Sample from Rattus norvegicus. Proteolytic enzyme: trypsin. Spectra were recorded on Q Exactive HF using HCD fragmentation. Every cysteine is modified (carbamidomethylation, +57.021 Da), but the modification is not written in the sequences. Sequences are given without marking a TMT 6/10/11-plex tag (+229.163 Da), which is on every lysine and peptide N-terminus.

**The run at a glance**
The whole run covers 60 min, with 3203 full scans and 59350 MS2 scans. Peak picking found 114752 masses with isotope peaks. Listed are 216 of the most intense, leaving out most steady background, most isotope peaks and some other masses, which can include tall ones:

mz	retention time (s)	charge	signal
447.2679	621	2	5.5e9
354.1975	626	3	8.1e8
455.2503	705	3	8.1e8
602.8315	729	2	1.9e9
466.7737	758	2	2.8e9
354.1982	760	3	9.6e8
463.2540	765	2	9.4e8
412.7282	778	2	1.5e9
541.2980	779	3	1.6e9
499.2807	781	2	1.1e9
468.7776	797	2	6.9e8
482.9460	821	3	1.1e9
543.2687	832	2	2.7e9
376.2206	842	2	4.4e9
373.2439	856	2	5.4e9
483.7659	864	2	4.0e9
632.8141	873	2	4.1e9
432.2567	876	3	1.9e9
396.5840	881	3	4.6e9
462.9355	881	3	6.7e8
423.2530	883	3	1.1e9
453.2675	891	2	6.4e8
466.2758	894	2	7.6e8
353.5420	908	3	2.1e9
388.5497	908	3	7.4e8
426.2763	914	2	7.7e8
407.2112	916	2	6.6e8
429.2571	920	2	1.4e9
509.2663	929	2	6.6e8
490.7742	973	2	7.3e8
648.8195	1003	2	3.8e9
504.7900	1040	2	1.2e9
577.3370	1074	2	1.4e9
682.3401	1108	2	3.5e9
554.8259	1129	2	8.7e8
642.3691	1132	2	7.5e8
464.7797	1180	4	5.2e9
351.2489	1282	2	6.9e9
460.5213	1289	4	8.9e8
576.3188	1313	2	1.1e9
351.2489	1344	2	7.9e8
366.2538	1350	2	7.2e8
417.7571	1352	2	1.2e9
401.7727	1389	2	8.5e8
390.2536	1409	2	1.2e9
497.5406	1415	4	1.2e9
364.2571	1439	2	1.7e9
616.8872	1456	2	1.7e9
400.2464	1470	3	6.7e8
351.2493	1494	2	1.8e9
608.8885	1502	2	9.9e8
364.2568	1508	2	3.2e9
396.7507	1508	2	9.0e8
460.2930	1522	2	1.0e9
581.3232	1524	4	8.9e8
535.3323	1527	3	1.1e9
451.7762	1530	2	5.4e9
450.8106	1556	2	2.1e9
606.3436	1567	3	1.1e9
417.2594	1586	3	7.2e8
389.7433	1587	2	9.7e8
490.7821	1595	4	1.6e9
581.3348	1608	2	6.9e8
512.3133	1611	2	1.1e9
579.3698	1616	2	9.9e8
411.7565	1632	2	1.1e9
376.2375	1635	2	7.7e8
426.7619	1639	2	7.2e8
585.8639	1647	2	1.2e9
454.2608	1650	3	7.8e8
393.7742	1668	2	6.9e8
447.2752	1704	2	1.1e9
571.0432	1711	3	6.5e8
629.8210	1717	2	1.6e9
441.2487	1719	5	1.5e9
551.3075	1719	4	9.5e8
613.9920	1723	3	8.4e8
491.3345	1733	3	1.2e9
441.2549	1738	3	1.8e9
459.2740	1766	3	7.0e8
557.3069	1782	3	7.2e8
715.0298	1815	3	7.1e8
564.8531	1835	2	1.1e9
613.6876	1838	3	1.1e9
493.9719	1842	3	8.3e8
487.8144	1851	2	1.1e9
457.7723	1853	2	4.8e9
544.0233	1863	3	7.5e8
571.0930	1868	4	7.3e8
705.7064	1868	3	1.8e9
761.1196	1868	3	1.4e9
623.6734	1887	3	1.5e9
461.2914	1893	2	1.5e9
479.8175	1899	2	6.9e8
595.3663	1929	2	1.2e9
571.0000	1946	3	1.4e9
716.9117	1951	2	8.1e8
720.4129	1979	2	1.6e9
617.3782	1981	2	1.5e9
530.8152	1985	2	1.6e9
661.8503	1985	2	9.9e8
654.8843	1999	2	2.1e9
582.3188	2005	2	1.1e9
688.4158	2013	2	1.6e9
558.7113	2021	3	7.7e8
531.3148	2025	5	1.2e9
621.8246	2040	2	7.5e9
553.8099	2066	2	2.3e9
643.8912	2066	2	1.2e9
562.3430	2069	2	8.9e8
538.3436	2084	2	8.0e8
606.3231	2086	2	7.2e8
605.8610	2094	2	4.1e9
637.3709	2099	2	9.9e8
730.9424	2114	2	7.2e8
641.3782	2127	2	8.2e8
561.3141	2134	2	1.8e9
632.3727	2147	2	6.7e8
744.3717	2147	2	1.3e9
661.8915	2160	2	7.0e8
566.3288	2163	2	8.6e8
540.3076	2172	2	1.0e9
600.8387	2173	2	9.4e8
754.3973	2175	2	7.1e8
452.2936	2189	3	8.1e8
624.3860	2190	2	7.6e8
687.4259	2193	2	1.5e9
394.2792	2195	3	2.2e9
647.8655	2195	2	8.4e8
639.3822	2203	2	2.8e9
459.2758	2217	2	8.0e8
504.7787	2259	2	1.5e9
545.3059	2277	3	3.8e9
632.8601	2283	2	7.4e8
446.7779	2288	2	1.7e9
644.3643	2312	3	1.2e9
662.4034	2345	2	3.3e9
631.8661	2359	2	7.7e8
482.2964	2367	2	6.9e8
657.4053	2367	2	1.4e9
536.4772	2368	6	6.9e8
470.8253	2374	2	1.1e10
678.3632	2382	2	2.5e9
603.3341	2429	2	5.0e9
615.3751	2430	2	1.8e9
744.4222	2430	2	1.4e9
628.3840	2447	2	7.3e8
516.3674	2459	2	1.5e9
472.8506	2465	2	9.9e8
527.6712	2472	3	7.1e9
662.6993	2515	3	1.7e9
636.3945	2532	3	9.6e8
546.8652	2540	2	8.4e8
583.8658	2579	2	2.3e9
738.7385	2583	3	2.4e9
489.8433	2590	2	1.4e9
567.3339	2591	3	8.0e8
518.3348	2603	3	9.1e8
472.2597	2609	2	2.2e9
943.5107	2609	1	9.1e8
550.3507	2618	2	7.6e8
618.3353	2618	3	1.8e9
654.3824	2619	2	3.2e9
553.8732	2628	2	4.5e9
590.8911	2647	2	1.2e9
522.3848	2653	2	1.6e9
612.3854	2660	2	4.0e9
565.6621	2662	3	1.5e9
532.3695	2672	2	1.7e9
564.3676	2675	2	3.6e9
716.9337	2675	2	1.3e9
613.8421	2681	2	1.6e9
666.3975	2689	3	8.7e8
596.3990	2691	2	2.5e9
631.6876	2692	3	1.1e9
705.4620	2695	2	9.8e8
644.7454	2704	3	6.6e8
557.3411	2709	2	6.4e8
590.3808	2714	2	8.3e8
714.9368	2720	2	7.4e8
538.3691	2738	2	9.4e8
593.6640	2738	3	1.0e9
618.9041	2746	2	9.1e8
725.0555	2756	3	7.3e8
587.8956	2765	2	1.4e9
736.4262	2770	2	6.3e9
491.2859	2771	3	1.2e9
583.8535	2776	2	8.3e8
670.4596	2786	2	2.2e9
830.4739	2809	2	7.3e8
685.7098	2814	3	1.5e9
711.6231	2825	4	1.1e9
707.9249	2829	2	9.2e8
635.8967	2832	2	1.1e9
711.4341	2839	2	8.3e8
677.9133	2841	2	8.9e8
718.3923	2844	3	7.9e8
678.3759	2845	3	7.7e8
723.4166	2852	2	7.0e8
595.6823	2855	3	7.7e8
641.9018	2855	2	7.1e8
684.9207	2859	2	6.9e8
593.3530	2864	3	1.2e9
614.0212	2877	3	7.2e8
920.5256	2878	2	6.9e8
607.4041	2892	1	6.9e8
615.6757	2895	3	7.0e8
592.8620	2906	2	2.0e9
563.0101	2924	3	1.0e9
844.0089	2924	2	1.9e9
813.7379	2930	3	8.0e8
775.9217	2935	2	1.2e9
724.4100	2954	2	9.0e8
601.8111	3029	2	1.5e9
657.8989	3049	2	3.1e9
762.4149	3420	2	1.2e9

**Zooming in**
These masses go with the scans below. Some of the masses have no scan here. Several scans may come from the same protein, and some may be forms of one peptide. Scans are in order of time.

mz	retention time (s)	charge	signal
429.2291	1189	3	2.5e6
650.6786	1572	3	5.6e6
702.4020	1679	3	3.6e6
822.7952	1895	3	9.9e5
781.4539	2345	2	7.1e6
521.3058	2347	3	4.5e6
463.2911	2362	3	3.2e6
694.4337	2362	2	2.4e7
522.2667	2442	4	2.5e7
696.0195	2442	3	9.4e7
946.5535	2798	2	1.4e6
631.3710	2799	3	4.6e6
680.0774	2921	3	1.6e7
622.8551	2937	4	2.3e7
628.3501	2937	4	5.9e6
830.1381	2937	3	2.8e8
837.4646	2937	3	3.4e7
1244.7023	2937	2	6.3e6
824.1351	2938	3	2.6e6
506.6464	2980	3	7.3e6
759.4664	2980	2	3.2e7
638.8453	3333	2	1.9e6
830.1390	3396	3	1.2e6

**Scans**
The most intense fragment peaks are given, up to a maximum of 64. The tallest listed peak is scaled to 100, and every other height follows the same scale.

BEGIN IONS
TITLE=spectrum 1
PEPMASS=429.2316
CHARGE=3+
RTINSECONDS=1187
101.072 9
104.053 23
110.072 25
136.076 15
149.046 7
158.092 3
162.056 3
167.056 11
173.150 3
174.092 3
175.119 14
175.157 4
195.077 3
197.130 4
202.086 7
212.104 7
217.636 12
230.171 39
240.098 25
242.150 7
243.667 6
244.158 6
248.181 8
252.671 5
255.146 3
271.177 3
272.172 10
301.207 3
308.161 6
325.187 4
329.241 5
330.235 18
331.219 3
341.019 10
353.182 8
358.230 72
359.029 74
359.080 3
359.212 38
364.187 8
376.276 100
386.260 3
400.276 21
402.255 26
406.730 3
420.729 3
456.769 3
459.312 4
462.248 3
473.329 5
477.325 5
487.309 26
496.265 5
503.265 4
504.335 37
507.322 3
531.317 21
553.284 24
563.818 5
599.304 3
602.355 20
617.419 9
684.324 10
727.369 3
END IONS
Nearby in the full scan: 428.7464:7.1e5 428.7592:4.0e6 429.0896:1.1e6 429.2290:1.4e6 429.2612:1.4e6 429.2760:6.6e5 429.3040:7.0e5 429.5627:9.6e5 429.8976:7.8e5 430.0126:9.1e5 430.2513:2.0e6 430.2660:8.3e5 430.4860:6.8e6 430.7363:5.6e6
Peak assignments: [(175.119, "y(1)+"), (272.172, "y(2)+"), (496.265, "y(4)+"), (553.284, "y(5)+"), (684.324, "y(6)+"), (329.241, "b(1)+"), (400.276, "b(2)+"), (531.317, "b(3)+"), (602.355, "b(4)+"), (158.092, "y(1)-NH3+"), (255.146, "y(2)-NH3+"), (104.053, "imm(M)"), (110.072, "imm(H)"), (230.171, "whole tag")]
Plausible peptides:
1) VAMAMGSHPR | very high, 99%
From: Kinesin-like protein KIF3C (Kif3c, O55165)

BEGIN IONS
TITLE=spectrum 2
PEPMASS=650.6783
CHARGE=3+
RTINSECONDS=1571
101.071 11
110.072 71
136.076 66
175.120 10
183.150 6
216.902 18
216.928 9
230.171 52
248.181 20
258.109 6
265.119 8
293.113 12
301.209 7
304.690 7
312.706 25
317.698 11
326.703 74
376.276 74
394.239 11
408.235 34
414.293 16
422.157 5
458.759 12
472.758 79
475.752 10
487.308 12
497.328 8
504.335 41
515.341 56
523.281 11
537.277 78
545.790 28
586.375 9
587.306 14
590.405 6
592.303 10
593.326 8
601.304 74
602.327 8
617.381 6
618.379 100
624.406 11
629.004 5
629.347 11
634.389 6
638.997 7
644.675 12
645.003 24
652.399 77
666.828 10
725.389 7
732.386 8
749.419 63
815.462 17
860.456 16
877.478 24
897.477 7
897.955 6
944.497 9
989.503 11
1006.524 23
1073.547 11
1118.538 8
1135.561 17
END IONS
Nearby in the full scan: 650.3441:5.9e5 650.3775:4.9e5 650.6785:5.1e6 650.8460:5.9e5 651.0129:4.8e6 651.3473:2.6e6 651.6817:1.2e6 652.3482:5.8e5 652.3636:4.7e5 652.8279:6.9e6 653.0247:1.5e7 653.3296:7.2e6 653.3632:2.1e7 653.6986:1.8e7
Peak assignments: [(376.276, "y(1)+"), (504.335, "y(2)+"), (618.379, "y(3)+"), (749.419, "y(4)+"), (877.478, "y(5)+"), (1006.524, "y(6)+"), (1135.561, "y(7)+"), (301.209, "b(1)+"), (414.293, "b(2)+"), (515.341, "b(3)+"), (652.399, "b(4)+"), (326.703, "b(4)++"), (815.462, "b(5)+"), (408.235, "b(5)++"), (944.497, "b(6)+"), (472.758, "b(6)++"), (1073.547, "b(7)+"), (537.277, "b(7)++"), (601.304, "b(8)++"), (666.828, "b(9)++"), (487.308, "y(2)-NH3+"), (732.386, "y(4)-NH3+"), (860.456, "y(5)-NH3+"), (989.503, "y(6)-NH3+"), (1118.538, "y(7)-NH3+"), (497.328, "b(3)-H2O+"), (634.389, "b(4)-H2O+"), (317.698, "b(4)-H2O++"), (592.303, "b(8)-H2O++"), (624.406, "a(4)+"), (644.675, "parent-H2O+++"), (645.003, "parent-NH3+++"), (258.109, "int EQ"), (265.119, "int YE-CO"), (293.113, "int YE"), (422.157, "int YEE"), (101.071, "imm(Q)"), (110.072, "imm(H)"), (136.076, "imm(Y)"), (230.171, "whole tag")]
Plausible peptides:
1) AITHYEEQMNQK | very high, 99%
From: Guanylate-binding protein 2 (Gbp2, Q63663)

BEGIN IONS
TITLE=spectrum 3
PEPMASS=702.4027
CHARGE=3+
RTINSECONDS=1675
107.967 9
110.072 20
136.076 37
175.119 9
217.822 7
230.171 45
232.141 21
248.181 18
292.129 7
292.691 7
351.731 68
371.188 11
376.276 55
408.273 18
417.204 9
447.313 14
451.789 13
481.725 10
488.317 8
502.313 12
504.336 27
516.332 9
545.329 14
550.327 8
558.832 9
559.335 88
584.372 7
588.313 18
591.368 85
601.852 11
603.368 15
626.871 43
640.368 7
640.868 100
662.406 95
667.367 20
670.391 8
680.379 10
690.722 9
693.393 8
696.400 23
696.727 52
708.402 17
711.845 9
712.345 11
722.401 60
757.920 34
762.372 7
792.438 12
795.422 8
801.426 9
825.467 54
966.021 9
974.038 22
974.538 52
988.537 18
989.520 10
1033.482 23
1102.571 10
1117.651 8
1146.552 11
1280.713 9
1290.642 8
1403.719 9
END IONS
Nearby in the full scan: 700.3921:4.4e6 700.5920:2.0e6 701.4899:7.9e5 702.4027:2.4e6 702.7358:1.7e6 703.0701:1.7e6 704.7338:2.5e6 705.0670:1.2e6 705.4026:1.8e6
Peak assignments: [(376.276, "y(1)+"), (504.336, "y(2)+"), (591.368, "y(3)+"), (662.406, "y(4)+"), (825.467, "y(5)+"), (988.537, "y(6)+"), (1102.571, "y(7)+"), (1290.642, "y(9)+"), (1403.719, "y(10)+"), (351.731, "b(2)++"), (408.273, "b(3)++"), (451.789, "b(4)++"), (502.313, "b(5)++"), (1117.651, "b(6)+"), (559.335, "b(6)++"), (1280.713, "b(7)+"), (640.868, "b(7)++"), (722.401, "b(8)++"), (757.920, "b(9)++"), (801.426, "b(10)++"), (550.327, "b(6)-H2O++"), (792.438, "b(10)-H2O++"), (696.400, "parent-H2O+++"), (696.727, "parent-NH3+++"), (136.076, "imm(Y)"), (230.171, "whole tag")]
Plausible peptides:
1) KDISTNYYASQK | very high, 99%
From: Endoplasmin (Hsp90b1, Q66HD0)

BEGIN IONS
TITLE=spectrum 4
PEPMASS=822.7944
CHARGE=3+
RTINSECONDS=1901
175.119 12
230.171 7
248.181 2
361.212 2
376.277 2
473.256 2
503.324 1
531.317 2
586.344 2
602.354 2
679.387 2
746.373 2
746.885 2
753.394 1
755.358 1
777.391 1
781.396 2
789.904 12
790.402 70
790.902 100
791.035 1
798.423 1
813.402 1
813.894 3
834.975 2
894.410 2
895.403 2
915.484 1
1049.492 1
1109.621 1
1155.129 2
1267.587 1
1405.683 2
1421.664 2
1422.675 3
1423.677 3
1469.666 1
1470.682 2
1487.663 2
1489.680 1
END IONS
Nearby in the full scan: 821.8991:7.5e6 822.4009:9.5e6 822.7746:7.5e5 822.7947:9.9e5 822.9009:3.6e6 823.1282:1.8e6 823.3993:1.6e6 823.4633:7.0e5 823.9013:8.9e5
Peak assignments: [(376.277, "y(1)+"), (1109.621, "y(7)+"), (834.975, "y(10)++"), (473.256, "b(2)+"), (586.344, "b(3)+"), (798.423, "b(5)+"), (679.387, "b(8)++"), (781.396, "b(5)-NH3+"), (230.171, "whole tag")]
Plausible peptides:
1) QDLPDAMKPHEIQEK | high, 90%
From: ADP-ribosylation factor 6 (Arf6, P62332)

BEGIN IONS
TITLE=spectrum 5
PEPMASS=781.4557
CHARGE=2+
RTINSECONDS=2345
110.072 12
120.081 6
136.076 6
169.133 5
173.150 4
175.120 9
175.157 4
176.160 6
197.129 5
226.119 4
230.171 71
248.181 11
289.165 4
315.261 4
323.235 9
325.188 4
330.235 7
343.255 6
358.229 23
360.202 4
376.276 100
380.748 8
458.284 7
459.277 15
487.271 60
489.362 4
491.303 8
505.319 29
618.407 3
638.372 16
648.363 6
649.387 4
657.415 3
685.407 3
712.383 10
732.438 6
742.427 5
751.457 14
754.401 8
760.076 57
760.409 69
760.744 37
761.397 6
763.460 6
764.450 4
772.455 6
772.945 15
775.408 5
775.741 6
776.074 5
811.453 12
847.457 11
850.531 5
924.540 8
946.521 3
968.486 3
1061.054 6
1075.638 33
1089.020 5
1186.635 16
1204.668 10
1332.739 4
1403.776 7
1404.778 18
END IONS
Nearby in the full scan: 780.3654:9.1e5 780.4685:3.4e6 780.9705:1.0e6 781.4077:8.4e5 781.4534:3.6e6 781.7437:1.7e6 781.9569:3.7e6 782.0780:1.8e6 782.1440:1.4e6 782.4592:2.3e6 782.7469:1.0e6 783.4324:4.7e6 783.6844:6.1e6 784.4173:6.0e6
Peak assignments: [(376.276, "y(1)+"), (491.303, "y(2)+"), (638.372, "y(3)+"), (751.457, "y(4)+"), (850.531, "y(5)+"), (1075.638, "y(7)+"), (1204.668, "y(8)+"), (358.229, "b(1)+"), (487.271, "b(2)+"), (712.383, "b(4)+"), (811.453, "b(5)+"), (924.540, "b(6)+"), (1186.635, "b(8)+"), (330.235, "a(1)+"), (459.277, "a(2)+"), (772.455, "parent-H2O++"), (772.945, "parent-NH3++"), (226.119, "int PQ"), (325.188, "int PQV"), (120.081, "imm(F)"), (230.171, "whole tag")]
Plausible peptides:
1) QEPQVIFDK | very high, 99%
From: Solute carrier family 38 member 10 (Slc38a10, E9PT23)

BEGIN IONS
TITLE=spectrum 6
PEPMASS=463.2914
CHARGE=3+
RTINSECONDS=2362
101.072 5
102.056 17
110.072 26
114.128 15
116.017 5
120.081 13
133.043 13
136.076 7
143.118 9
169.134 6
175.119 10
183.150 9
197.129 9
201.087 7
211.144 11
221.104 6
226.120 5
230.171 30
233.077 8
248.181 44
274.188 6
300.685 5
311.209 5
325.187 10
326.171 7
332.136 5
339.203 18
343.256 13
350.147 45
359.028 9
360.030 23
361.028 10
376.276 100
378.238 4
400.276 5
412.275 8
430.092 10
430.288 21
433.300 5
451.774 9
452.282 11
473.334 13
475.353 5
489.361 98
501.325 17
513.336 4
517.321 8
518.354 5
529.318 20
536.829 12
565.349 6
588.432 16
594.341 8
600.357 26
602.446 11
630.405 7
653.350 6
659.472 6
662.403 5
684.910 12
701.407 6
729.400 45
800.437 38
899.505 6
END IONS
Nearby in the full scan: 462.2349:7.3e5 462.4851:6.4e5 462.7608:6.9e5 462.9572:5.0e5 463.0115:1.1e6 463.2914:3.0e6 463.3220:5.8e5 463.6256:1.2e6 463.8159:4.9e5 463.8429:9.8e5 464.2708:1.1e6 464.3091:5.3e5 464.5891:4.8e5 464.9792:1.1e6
Peak assignments: [(376.276, "y(1)+"), (489.361, "y(2)+"), (588.432, "y(3)+"), (659.472, "y(4)+"), (400.276, "b(2)+"), (529.318, "b(3)+"), (600.357, "b(4)+"), (729.400, "b(5)+"), (800.437, "b(6)+"), (899.505, "b(7)+"), (501.325, "a(3)+"), (701.407, "a(5)+"), (102.056, "imm(E)"), (230.171, "whole tag")]
Plausible peptides:
1) GLEAEAVLK | very high, 98%
From: Guanylate-binding protein 2 (Gbp2, Q63663)

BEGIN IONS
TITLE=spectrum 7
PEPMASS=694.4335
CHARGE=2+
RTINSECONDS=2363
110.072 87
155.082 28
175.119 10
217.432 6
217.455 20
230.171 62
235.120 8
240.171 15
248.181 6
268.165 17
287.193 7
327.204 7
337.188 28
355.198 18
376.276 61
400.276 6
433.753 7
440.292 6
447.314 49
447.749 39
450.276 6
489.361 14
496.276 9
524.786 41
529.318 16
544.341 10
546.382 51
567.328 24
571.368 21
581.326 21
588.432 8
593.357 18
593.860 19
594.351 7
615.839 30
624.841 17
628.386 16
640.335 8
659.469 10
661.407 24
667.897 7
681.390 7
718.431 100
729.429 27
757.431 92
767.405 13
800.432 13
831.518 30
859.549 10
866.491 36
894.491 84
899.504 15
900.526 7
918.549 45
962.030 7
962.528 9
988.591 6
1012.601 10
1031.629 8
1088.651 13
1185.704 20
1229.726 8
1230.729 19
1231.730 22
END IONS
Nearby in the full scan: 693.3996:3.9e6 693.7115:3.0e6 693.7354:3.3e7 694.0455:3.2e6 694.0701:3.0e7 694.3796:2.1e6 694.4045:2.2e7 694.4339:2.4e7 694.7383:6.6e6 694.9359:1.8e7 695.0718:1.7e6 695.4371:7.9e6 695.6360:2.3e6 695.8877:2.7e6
The same neutral mass as scan 6, at another charge and at about the same time. The peaks in common include that scan's b(2)+, b(3)+, b(6)+, b(7)+, y(1)+, y(2)+, y(3)+ and y(4)+.
Peak assignments: [(376.276, "y(1)+"), (489.361, "y(2)+"), (588.432, "y(3)+"), (659.469, "y(4)+"), (859.549, "y(6)+"), (988.591, "y(7)+"), (287.193, "b(1)+"), (400.276, "b(2)+"), (529.318, "b(3)+"), (800.432, "b(6)+"), (899.504, "b(7)+"), (1012.601, "b(8)+"), (230.171, "whole tag")]
Plausible peptides:
1) GLEAEAVLK | high, 90%
From: Guanylate-binding protein 2 (Gbp2, Q63663)

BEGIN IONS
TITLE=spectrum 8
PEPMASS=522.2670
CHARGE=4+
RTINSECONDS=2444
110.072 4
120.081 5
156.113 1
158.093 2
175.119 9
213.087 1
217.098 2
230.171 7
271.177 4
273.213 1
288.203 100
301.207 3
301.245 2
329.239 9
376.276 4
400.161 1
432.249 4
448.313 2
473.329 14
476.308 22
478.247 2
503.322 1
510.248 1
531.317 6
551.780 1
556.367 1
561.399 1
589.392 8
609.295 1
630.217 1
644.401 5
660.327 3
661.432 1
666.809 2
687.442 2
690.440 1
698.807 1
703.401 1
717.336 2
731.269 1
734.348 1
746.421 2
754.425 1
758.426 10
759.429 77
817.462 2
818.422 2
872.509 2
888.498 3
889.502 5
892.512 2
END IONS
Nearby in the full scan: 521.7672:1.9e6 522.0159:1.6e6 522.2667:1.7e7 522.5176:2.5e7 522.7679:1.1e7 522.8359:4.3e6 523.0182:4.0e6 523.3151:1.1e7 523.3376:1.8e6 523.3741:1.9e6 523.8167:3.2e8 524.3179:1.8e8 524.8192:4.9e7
Peak assignments: [(376.276, "y(1)+"), (473.329, "y(2)+"), (510.248, "y(6)++"), (698.807, "y(9)++"), (329.239, "b(1)+"), (476.308, "b(2)+"), (589.392, "b(3)+"), (690.440, "b(4)+"), (660.327, "b(9)++"), (556.367, "y(3)-CH4SO+"), (703.401, "y(4)-CH4SO+"), (478.247, "y(6)-CH4SO++"), (666.809, "y(9)-CH4SO++"), (301.245, "a(1)+"), (448.313, "a(2)+"), (561.399, "a(3)+"), (400.161, "int DFH"), (110.072, "imm(H)"), (120.081, "imm(F)"), (230.171, "whole tag")]
Plausible peptides:
1) VFITDDFHDM(+15.99)M(+15.99)PK | very high, 99%
From: Endoplasmin (Hsp90b1, Q66HD0)

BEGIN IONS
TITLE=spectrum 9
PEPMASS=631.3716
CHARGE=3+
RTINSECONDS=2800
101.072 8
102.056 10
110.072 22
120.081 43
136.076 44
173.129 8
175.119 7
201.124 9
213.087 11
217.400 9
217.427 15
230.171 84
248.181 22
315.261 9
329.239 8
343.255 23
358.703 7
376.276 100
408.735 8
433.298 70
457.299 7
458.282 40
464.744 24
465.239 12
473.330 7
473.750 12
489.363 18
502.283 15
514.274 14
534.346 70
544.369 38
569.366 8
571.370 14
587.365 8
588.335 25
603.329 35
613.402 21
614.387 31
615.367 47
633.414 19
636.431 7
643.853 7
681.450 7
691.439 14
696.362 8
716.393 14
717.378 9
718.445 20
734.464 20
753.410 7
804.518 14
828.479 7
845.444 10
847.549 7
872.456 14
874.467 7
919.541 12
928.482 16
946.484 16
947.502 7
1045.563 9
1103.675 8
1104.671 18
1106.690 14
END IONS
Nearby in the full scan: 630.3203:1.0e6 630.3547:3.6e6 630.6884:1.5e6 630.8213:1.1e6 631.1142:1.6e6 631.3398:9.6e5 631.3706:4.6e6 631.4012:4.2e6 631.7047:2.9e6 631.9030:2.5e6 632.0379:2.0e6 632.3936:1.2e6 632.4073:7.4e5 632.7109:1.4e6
Peak assignments: [(376.276, "y(1)+"), (433.298, "y(2)+"), (534.346, "y(3)+"), (633.414, "y(4)+"), (734.464, "y(5)+"), (847.549, "y(6)+"), (329.239, "b(1)+"), (457.299, "b(3)+"), (588.335, "b(4)+"), (716.393, "b(5)+"), (845.444, "b(6)+"), (946.484, "b(7)+"), (1045.563, "b(8)+"), (928.482, "b(7)-H2O+"), (101.072, "imm(Q)"), (102.056, "imm(E)"), (230.171, "whole tag")]
Plausible peptides:
1) VAGMQETVLTVTGK | very high, 99%
From: Supervillin (Svil, A0A8I6GFU3)

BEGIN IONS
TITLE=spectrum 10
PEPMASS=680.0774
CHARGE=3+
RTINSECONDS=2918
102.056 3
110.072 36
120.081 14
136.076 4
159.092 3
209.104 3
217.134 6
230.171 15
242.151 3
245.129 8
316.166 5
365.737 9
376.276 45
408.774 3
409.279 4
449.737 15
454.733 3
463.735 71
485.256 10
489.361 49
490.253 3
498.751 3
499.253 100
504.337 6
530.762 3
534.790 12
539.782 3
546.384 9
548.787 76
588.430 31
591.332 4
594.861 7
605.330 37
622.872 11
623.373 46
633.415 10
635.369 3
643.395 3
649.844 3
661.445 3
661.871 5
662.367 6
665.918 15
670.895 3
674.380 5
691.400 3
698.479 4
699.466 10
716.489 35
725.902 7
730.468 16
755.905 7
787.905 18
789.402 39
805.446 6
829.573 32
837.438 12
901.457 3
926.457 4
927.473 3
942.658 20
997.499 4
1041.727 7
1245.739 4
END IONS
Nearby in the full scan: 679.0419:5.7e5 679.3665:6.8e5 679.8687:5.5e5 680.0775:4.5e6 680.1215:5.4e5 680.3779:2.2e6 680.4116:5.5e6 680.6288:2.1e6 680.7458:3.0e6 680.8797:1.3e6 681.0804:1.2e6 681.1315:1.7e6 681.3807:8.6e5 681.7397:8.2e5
Peak assignments: [(376.276, "y(1)+"), (489.361, "y(2)+"), (588.430, "y(3)+"), (716.489, "y(4)+"), (829.573, "y(5)+"), (942.658, "y(6)+"), (1041.727, "y(7)+"), (674.380, "b(4)+"), (789.402, "b(5)+"), (926.457, "b(6)+"), (463.735, "b(6)++"), (997.499, "b(7)+"), (499.253, "b(7)++"), (548.787, "b(8)++"), (605.330, "b(9)++"), (661.871, "b(10)++"), (725.902, "b(11)++"), (698.479, "y(4)-H2O+"), (699.466, "y(4)-NH3+"), (730.468, "y(11)-H2O++"), (454.733, "b(6)-H2O++"), (490.253, "b(7)-H2O++"), (539.782, "b(8)-H2O++"), (209.104, "int HA"), (242.151, "int LQ"), (102.056, "imm(E)"), (110.072, "imm(H)"), (230.171, "whole tag"), (662.367, "b(10)++ isotope")]
Plausible peptides:
1) AEMLDHAVLLQVIK | very high, 99%
From: Solute carrier family 38 member 10 (Slc38a10, E9PT23)

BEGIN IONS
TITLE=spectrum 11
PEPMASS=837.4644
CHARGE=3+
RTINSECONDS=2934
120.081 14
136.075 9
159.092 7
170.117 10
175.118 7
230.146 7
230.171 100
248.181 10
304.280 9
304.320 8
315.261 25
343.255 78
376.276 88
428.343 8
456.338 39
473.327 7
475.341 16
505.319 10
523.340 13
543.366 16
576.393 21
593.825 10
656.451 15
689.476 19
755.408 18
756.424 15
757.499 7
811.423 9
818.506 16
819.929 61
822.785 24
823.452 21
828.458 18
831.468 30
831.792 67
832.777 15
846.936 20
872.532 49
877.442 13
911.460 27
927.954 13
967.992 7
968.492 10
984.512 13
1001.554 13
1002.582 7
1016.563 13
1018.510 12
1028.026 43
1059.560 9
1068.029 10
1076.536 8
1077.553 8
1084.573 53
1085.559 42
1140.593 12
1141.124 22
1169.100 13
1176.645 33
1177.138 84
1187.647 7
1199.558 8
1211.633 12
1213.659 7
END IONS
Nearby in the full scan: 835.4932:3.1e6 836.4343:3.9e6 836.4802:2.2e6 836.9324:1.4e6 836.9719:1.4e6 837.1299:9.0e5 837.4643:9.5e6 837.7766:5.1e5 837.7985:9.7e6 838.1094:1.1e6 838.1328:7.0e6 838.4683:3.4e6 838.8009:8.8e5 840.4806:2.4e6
Peak assignments: [(376.276, "y(1)+"), (475.341, "y(2)+"), (576.393, "y(3)+"), (689.476, "y(4)+"), (818.506, "y(5)+"), (1140.593, "y(8)+"), (1211.633, "y(9)+"), (755.408, "y(12)++"), (819.929, "y(13)++"), (877.442, "y(14)++"), (927.954, "y(15)++"), (984.512, "y(16)++"), (1028.026, "y(17)++"), (1084.573, "y(18)++"), (343.255, "b(1)+"), (456.338, "b(2)+"), (543.366, "b(3)+"), (656.451, "b(4)+"), (757.499, "b(5)+"), (872.532, "b(6)+"), (1001.554, "b(7)+"), (811.423, "y(13)-NH3++"), (315.261, "a(1)+"), (428.343, "a(2)+"), (831.468, "parent-H2O+++"), (831.792, "parent-NH3+++"), (230.171, "whole tag")]
Plausible peptides:
1) LISLTDENALAGNEELTVK with a sodium ion in place of a proton (+21.982 Da); the site is not settled | high, 90%
From: Endoplasmin (Hsp90b1, Q66HD0)

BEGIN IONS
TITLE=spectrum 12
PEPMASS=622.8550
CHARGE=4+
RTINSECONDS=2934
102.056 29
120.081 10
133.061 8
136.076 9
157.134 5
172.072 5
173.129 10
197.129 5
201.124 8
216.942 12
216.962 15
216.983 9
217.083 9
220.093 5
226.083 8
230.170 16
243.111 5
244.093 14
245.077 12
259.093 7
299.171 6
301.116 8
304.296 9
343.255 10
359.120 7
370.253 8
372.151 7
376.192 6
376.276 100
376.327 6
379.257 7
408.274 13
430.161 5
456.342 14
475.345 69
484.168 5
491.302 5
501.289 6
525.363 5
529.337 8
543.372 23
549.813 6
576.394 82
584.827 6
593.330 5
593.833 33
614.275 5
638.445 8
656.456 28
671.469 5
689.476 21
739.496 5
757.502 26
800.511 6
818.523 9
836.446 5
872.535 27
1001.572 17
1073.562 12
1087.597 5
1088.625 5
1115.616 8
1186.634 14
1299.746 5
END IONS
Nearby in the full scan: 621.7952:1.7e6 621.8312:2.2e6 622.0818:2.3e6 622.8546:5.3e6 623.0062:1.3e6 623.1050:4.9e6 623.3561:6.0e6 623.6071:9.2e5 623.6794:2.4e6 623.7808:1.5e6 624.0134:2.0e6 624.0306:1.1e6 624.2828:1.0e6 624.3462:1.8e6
Relative to scan 11, this peptide measures about 21.98 Da lighter. The peaks in common include that scan's b(5)+, b(6)+, b(7)+, y(1)+, y(2)+, y(3)+, y(4)+ and y(5)+. Moved by the same mass, divided by the ion's charge: scan 11's y(18)++ to 1073.562.
Peak assignments: [(376.276, "y(1)+"), (475.345, "y(2)+"), (576.394, "y(3)+"), (689.476, "y(4)+"), (818.523, "y(5)+"), (1073.562, "y(18)++"), (343.255, "b(1)+"), (456.342, "b(2)+"), (543.372, "b(3)+"), (656.456, "b(4)+"), (757.502, "b(5)+"), (872.535, "b(6)+"), (1001.572, "b(7)+"), (1115.616, "b(8)+"), (1299.746, "b(10)+"), (671.469, "y(4)-H2O+"), (800.511, "y(5)-H2O+"), (525.363, "b(3)-H2O+"), (638.445, "b(4)-H2O+"), (739.496, "b(5)-H2O+"), (172.072, "int GN"), (173.129, "int IS-CO"), (201.124, "int IS"), (217.083, "int TD"), (226.083, "int EN-H2O"), (243.111, "int AGN"), (244.093, "int EN"), (245.077, "int DE"), (259.093, "int EE"), (299.171, "int NAL"), (301.116, "int GNE"), (359.120, "int DEN"), (372.151, "int AGNE"), (430.161, "int DENA"), (102.056, "imm(E)"), (230.170, "whole tag")]
Plausible peptides:
1) LISLTDENALAGNEELTVK | very high, 99%
From: Endoplasmin (Hsp90b1, Q66HD0)

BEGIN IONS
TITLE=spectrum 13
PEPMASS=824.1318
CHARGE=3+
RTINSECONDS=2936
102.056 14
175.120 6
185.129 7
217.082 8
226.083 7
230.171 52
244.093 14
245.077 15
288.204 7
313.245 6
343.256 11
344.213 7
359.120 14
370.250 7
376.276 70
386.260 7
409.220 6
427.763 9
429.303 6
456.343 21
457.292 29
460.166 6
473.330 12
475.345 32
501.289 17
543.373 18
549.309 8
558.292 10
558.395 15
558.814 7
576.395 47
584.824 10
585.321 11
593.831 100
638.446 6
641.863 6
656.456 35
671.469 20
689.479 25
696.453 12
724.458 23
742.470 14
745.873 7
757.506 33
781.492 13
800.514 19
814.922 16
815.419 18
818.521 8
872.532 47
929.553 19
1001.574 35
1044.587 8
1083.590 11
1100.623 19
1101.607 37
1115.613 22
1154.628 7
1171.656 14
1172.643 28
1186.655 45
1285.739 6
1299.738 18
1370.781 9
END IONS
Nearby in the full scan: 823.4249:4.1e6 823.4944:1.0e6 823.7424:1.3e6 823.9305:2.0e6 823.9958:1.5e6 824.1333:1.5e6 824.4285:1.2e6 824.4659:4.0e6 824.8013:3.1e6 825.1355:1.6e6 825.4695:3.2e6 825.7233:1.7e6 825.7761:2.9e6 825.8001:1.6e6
Against scan 12, this peptide measures about 18.02 Da lighter. Recurring here: scan 12's b(7)+, b(8)+, b(10)+, y(1)+, y(2)+, y(3)+, y(4)+ and y(5)+.
Peak assignments: [(376.276, "y(1)+"), (475.345, "y(2)+"), (576.395, "y(3)+"), (689.479, "y(4)+"), (818.521, "y(5)+"), (929.553, "y(6)+"), (1100.623, "y(8)+"), (1171.656, "y(9)+"), (343.256, "b(1)+"), (456.343, "b(2)+"), (543.373, "b(3)+"), (656.456, "b(4)+"), (757.506, "b(5)+"), (872.532, "b(6)+"), (1001.574, "b(7)+"), (1115.613, "b(8)+"), (1186.655, "b(9)+"), (1299.738, "b(10)+"), (1370.781, "b(11)+"), (671.469, "y(4)-H2O+"), (800.514, "y(5)-H2O+"), (1083.590, "y(8)-NH3+"), (1154.628, "y(9)-NH3+"), (638.446, "b(4)-H2O+"), (185.129, "int AL"), (217.082, "int TD"), (226.083, "int NE(-18.01)"), (244.093, "int EN"), (245.077, "int DE"), (359.120, "int DEN"), (460.166, "int TDEN"), (102.056, "imm(E)"), (230.171, "whole tag")]
Plausible peptides:
1) LISLTDENALAGNE(-18.01)ELTVK | moderate, 70%
2) LISLTDENALAGNEE(-18.01)LTVK | very low, 15%
These differ only in where the modification sits.
From: Endoplasmin (Hsp90b1, Q66HD0)

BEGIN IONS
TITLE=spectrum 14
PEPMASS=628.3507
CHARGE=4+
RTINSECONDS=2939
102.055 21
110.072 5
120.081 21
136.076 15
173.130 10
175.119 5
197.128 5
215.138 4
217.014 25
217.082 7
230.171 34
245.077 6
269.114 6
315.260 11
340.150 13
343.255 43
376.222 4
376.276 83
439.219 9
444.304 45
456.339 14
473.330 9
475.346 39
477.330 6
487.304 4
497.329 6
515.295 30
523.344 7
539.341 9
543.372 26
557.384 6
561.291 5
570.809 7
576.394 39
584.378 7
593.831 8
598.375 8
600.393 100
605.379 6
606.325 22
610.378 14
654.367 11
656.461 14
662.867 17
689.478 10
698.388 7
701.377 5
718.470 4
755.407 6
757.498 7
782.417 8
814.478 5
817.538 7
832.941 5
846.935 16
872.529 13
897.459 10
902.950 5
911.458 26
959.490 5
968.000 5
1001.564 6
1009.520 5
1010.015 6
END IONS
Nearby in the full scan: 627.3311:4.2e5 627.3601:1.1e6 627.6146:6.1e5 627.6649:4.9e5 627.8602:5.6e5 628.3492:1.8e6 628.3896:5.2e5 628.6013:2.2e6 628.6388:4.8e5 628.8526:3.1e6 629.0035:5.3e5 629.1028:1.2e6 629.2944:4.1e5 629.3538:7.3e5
Same neutral mass as scan 11, in a different charge state and at about the same time. The peaks in common include that scan's b(5)+, b(6)+, b(7)+, y(1)+, y(2)+, y(3)+, y(4)+ and y(12)++.
Peak assignments: [(376.276, "y(1)+"), (475.346, "y(2)+"), (576.394, "y(3)+"), (689.478, "y(4)+"), (570.809, "y(8)++"), (606.325, "y(9)++"), (662.867, "y(10)++"), (698.388, "y(11)++"), (755.407, "y(12)++"), (343.255, "b(1)+"), (456.339, "b(2)+"), (543.372, "b(3)+"), (656.461, "b(4)+"), (757.498, "b(5)+"), (872.529, "b(6)+"), (1001.564, "b(7)+"), (315.260, "a(1)+"), (102.055, "imm(E)"), (230.171, "whole tag")]
Plausible peptides:
1) LISLTDENALAGNEELTVK, carrying a sodium ion in place of a proton (+21.982 Da) at an undetermined site | high, 90%
From: Endoplasmin (Hsp90b1, Q66HD0)

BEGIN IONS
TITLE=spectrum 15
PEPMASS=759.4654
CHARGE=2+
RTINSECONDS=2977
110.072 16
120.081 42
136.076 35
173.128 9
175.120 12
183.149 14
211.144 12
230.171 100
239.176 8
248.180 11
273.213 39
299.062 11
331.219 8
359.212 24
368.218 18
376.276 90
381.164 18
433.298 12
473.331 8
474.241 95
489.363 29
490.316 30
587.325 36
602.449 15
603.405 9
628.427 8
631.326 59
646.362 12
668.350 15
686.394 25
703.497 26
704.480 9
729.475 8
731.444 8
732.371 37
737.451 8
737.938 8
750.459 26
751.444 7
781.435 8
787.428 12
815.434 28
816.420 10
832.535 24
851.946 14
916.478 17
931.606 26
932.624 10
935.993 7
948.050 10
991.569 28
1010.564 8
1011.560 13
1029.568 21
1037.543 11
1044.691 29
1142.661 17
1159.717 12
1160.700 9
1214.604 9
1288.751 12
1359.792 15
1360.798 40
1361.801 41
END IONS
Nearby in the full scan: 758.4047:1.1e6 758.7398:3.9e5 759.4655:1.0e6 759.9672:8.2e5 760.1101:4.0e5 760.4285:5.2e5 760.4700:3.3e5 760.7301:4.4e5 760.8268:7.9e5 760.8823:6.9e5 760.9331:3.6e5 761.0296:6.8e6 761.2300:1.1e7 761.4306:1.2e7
Peak assignments: [(376.276, "y(1)+"), (489.363, "y(2)+"), (602.449, "y(3)+"), (703.497, "y(4)+"), (832.535, "y(5)+"), (931.606, "y(6)+"), (1044.691, "y(7)+"), (1159.717, "y(8)+"), (359.212, "b(1)+"), (474.241, "b(2)+"), (587.325, "b(3)+"), (686.394, "b(4)+"), (815.434, "b(5)+"), (916.478, "b(6)+"), (1029.568, "b(7)+"), (1142.661, "b(8)+"), (1011.560, "b(7)-H2O+"), (331.219, "a(1)+"), (750.459, "parent-H2O++"), (230.171, "whole tag")]
Plausible peptides:
1) EDIVETLLK | very high, 99%
From: Guanylate-binding protein 2 (Gbp2, Q63663)

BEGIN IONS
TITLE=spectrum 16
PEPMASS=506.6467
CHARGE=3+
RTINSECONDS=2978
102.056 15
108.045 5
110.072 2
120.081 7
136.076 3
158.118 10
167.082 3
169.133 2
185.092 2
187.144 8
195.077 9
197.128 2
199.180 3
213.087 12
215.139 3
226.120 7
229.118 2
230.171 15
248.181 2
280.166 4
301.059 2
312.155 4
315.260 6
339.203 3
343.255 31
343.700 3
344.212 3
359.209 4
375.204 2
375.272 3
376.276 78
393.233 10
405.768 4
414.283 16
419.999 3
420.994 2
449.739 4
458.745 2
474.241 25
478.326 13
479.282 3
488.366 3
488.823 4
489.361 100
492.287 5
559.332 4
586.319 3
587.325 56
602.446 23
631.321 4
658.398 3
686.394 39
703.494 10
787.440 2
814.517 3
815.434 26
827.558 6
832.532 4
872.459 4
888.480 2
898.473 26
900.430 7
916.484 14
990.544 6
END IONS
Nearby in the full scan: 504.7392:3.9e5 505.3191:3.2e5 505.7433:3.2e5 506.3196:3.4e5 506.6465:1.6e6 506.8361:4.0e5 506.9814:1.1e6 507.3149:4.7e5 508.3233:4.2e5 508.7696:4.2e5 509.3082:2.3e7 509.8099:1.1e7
Same neutral mass as scan 15, at another charge and at about the same time. Shared peaks include scan 15's b(4)+, b(5)+, b(6)+, y(1)+, y(2)+, y(3)+, y(4)+ and y(5)+.
Peak assignments: [(376.276, "y(1)+"), (489.361, "y(2)+"), (602.446, "y(3)+"), (703.494, "y(4)+"), (832.532, "y(5)+"), (474.241, "b(2)+"), (587.325, "b(3)+"), (686.394, "b(4)+"), (815.434, "b(5)+"), (916.484, "b(6)+"), (898.473, "b(6)-H2O+"), (559.332, "a(3)+"), (658.398, "a(4)+"), (787.440, "a(5)+"), (187.144, "int TL-CO"), (197.128, "int TL-H2O"), (215.139, "int TL"), (229.118, "int DI"), (102.056, "imm(E)"), (230.171, "whole tag")]
Plausible peptides:
1) EDIVETLLK | very high, 99%
From: Guanylate-binding protein 2 (Gbp2, Q63663)

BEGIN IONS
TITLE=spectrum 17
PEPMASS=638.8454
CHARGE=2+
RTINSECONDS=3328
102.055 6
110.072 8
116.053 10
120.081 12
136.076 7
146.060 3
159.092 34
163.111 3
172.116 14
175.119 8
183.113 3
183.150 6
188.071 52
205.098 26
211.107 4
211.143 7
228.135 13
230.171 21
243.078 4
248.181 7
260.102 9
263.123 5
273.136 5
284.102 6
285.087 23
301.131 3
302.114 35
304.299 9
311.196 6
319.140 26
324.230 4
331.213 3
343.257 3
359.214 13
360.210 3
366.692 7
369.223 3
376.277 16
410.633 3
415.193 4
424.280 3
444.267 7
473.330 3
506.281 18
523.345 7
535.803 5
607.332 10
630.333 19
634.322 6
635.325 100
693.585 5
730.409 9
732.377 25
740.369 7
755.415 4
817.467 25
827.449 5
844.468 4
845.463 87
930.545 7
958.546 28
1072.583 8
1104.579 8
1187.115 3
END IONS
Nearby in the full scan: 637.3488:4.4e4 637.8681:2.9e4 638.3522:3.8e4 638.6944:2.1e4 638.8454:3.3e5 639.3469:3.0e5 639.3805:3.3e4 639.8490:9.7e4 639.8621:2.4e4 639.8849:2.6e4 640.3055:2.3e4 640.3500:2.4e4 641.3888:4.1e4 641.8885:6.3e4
Peak assignments: [(205.098, "y(1)+"), (319.140, "y(2)+"), (359.214, "b(1)+"), (506.281, "b(2)+"), (635.325, "b(3)+"), (732.377, "b(4)+"), (845.463, "b(5)+"), (958.546, "b(6)+"), (1072.583, "b(7)+"), (301.131, "y(2)-H2O+"), (302.114, "y(2)-NH3+"), (827.449, "b(5)-H2O+"), (607.332, "a(3)+"), (817.467, "a(5)+"), (930.545, "a(6)+"), (630.333, "parent-NH3++"), (183.150, "int PL-CO"), (211.143, "int PL"), (228.135, "int LN"), (324.230, "int PLL"), (102.055, "imm(E)"), (120.081, "imm(F)"), (159.092, "imm(W)"), (230.171, "whole tag")]
Plausible peptides:
1) EFEPLLNW | very high, 99%
From: Endoplasmin (Hsp90b1, Q66HD0)

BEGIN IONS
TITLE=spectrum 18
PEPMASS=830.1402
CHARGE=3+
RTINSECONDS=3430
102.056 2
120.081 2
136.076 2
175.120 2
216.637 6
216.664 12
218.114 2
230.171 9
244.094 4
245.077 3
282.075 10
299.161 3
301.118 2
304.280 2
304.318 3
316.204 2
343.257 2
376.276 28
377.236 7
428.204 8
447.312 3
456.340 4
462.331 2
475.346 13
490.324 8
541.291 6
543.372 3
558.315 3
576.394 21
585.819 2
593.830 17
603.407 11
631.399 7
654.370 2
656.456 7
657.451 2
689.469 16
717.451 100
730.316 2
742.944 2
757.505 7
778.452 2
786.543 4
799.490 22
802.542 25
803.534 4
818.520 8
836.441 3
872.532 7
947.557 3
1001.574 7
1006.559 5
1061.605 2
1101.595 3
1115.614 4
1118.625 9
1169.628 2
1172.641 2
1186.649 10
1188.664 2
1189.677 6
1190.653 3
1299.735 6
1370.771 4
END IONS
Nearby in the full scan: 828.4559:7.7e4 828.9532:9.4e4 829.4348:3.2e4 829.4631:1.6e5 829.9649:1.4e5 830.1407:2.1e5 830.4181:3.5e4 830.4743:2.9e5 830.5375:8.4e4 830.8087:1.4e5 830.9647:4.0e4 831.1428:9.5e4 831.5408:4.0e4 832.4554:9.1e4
Same neutral mass as scan 12, at another charge, but 8 min later. Shared peaks include scan 12's b(7)+, b(8)+, b(10)+, y(1)+, y(2)+, y(3)+, y(4)+ and y(5)+.
Peak assignments: [(376.276, "y(1)+"), (475.346, "y(2)+"), (576.394, "y(3)+"), (689.469, "y(4)+"), (818.520, "y(5)+"), (947.557, "y(6)+"), (1061.605, "y(7)+"), (1118.625, "y(8)+"), (1189.677, "y(9)+"), (343.257, "b(1)+"), (456.340, "b(2)+"), (543.372, "b(3)+"), (656.456, "b(4)+"), (757.505, "b(5)+"), (872.532, "b(6)+"), (1001.574, "b(7)+"), (1115.614, "b(8)+"), (1186.649, "b(9)+"), (1299.735, "b(10)+"), (1370.771, "b(11)+"), (1101.595, "y(8)-NH3+"), (1172.641, "y(9)-NH3+"), (1169.628, "b(9)-NH3+"), (102.056, "imm(E)"), (230.171, "whole tag")]
Plausible peptides:
1) LISLTDENALAGNEELTVK | very high, 99%
From: Endoplasmin (Hsp90b1, Q66HD0)

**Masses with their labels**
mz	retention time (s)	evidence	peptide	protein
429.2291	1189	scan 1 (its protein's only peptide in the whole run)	VAMAMGSHPR	Kif3c (rests on one peptide)
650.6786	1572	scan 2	AITHYEEQMNQK	Gbp2
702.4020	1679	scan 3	KDISTNYYASQK	Hsp90b1
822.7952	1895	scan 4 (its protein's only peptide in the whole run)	QDLPDAMKPHEIQEK	Arf6 (rests on one peptide)
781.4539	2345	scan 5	QEPQVIFDK	Slc38a10
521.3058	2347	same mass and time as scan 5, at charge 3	QEPQVIFDK	Slc38a10
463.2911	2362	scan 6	GLEAEAVLK	Gbp2
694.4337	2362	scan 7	GLEAEAVLK	Gbp2
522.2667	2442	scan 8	VFITDDFHDM(+15.99)M(+15.99)PK	Hsp90b1
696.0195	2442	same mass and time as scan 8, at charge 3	VFITDDFHDM(+15.99)M(+15.99)PK	Hsp90b1
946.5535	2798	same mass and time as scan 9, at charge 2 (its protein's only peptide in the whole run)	VAGMQETVLTVTGK	Svil (rests on one peptide)
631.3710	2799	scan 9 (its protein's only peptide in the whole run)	VAGMQETVLTVTGK	Svil (rests on one peptide)
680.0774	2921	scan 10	AEMLDHAVLLQVIK	Slc38a10
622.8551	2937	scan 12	LISLTDENALAGNEELTVK	Hsp90b1
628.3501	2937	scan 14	LISLTDENALAGNEELTVK with a sodium ion in place of a proton (+21.982 Da) (unlocalised)	Hsp90b1
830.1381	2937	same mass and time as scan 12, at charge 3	LISLTDENALAGNEELTVK	Hsp90b1
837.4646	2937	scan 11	LISLTDENALAGNEELTVK + a sodium ion in place of a proton (+21.982 Da) (site open)	Hsp90b1
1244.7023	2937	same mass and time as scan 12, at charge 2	LISLTDENALAGNEELTVK	Hsp90b1
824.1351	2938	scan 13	LISLTDENALAGNE(-18.01)ELTVK (site uncertain)	Hsp90b1
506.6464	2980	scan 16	EDIVETLLK	Gbp2
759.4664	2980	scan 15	EDIVETLLK	Gbp2
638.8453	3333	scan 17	EFEPLLNW	Hsp90b1
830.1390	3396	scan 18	LISLTDENALAGNEELTVK	Hsp90b1

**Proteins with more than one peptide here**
- Scans 2, 6, 7, 15 and 16: 3 peptides of Guanylate-binding protein 2 (Gbp2, Q63663). These scans cover residues 329-340, 452-460 and 467-475 of its 589 residues.
- Scans 3, 8, 11, 12, 13, 14, 17 and 18: 4 peptides of Endoplasmin (Hsp90b1, Q66HD0). These scans cover residues 117-135, 416-428, 614-621 and 671-682 of its 804 residues.
- Scans 5 and 10: 2 peptides of Solute carrier family 38 member 10 (Slc38a10, E9PT23). These scans cover residues 681-694 and 949-957 of its 1099 residues.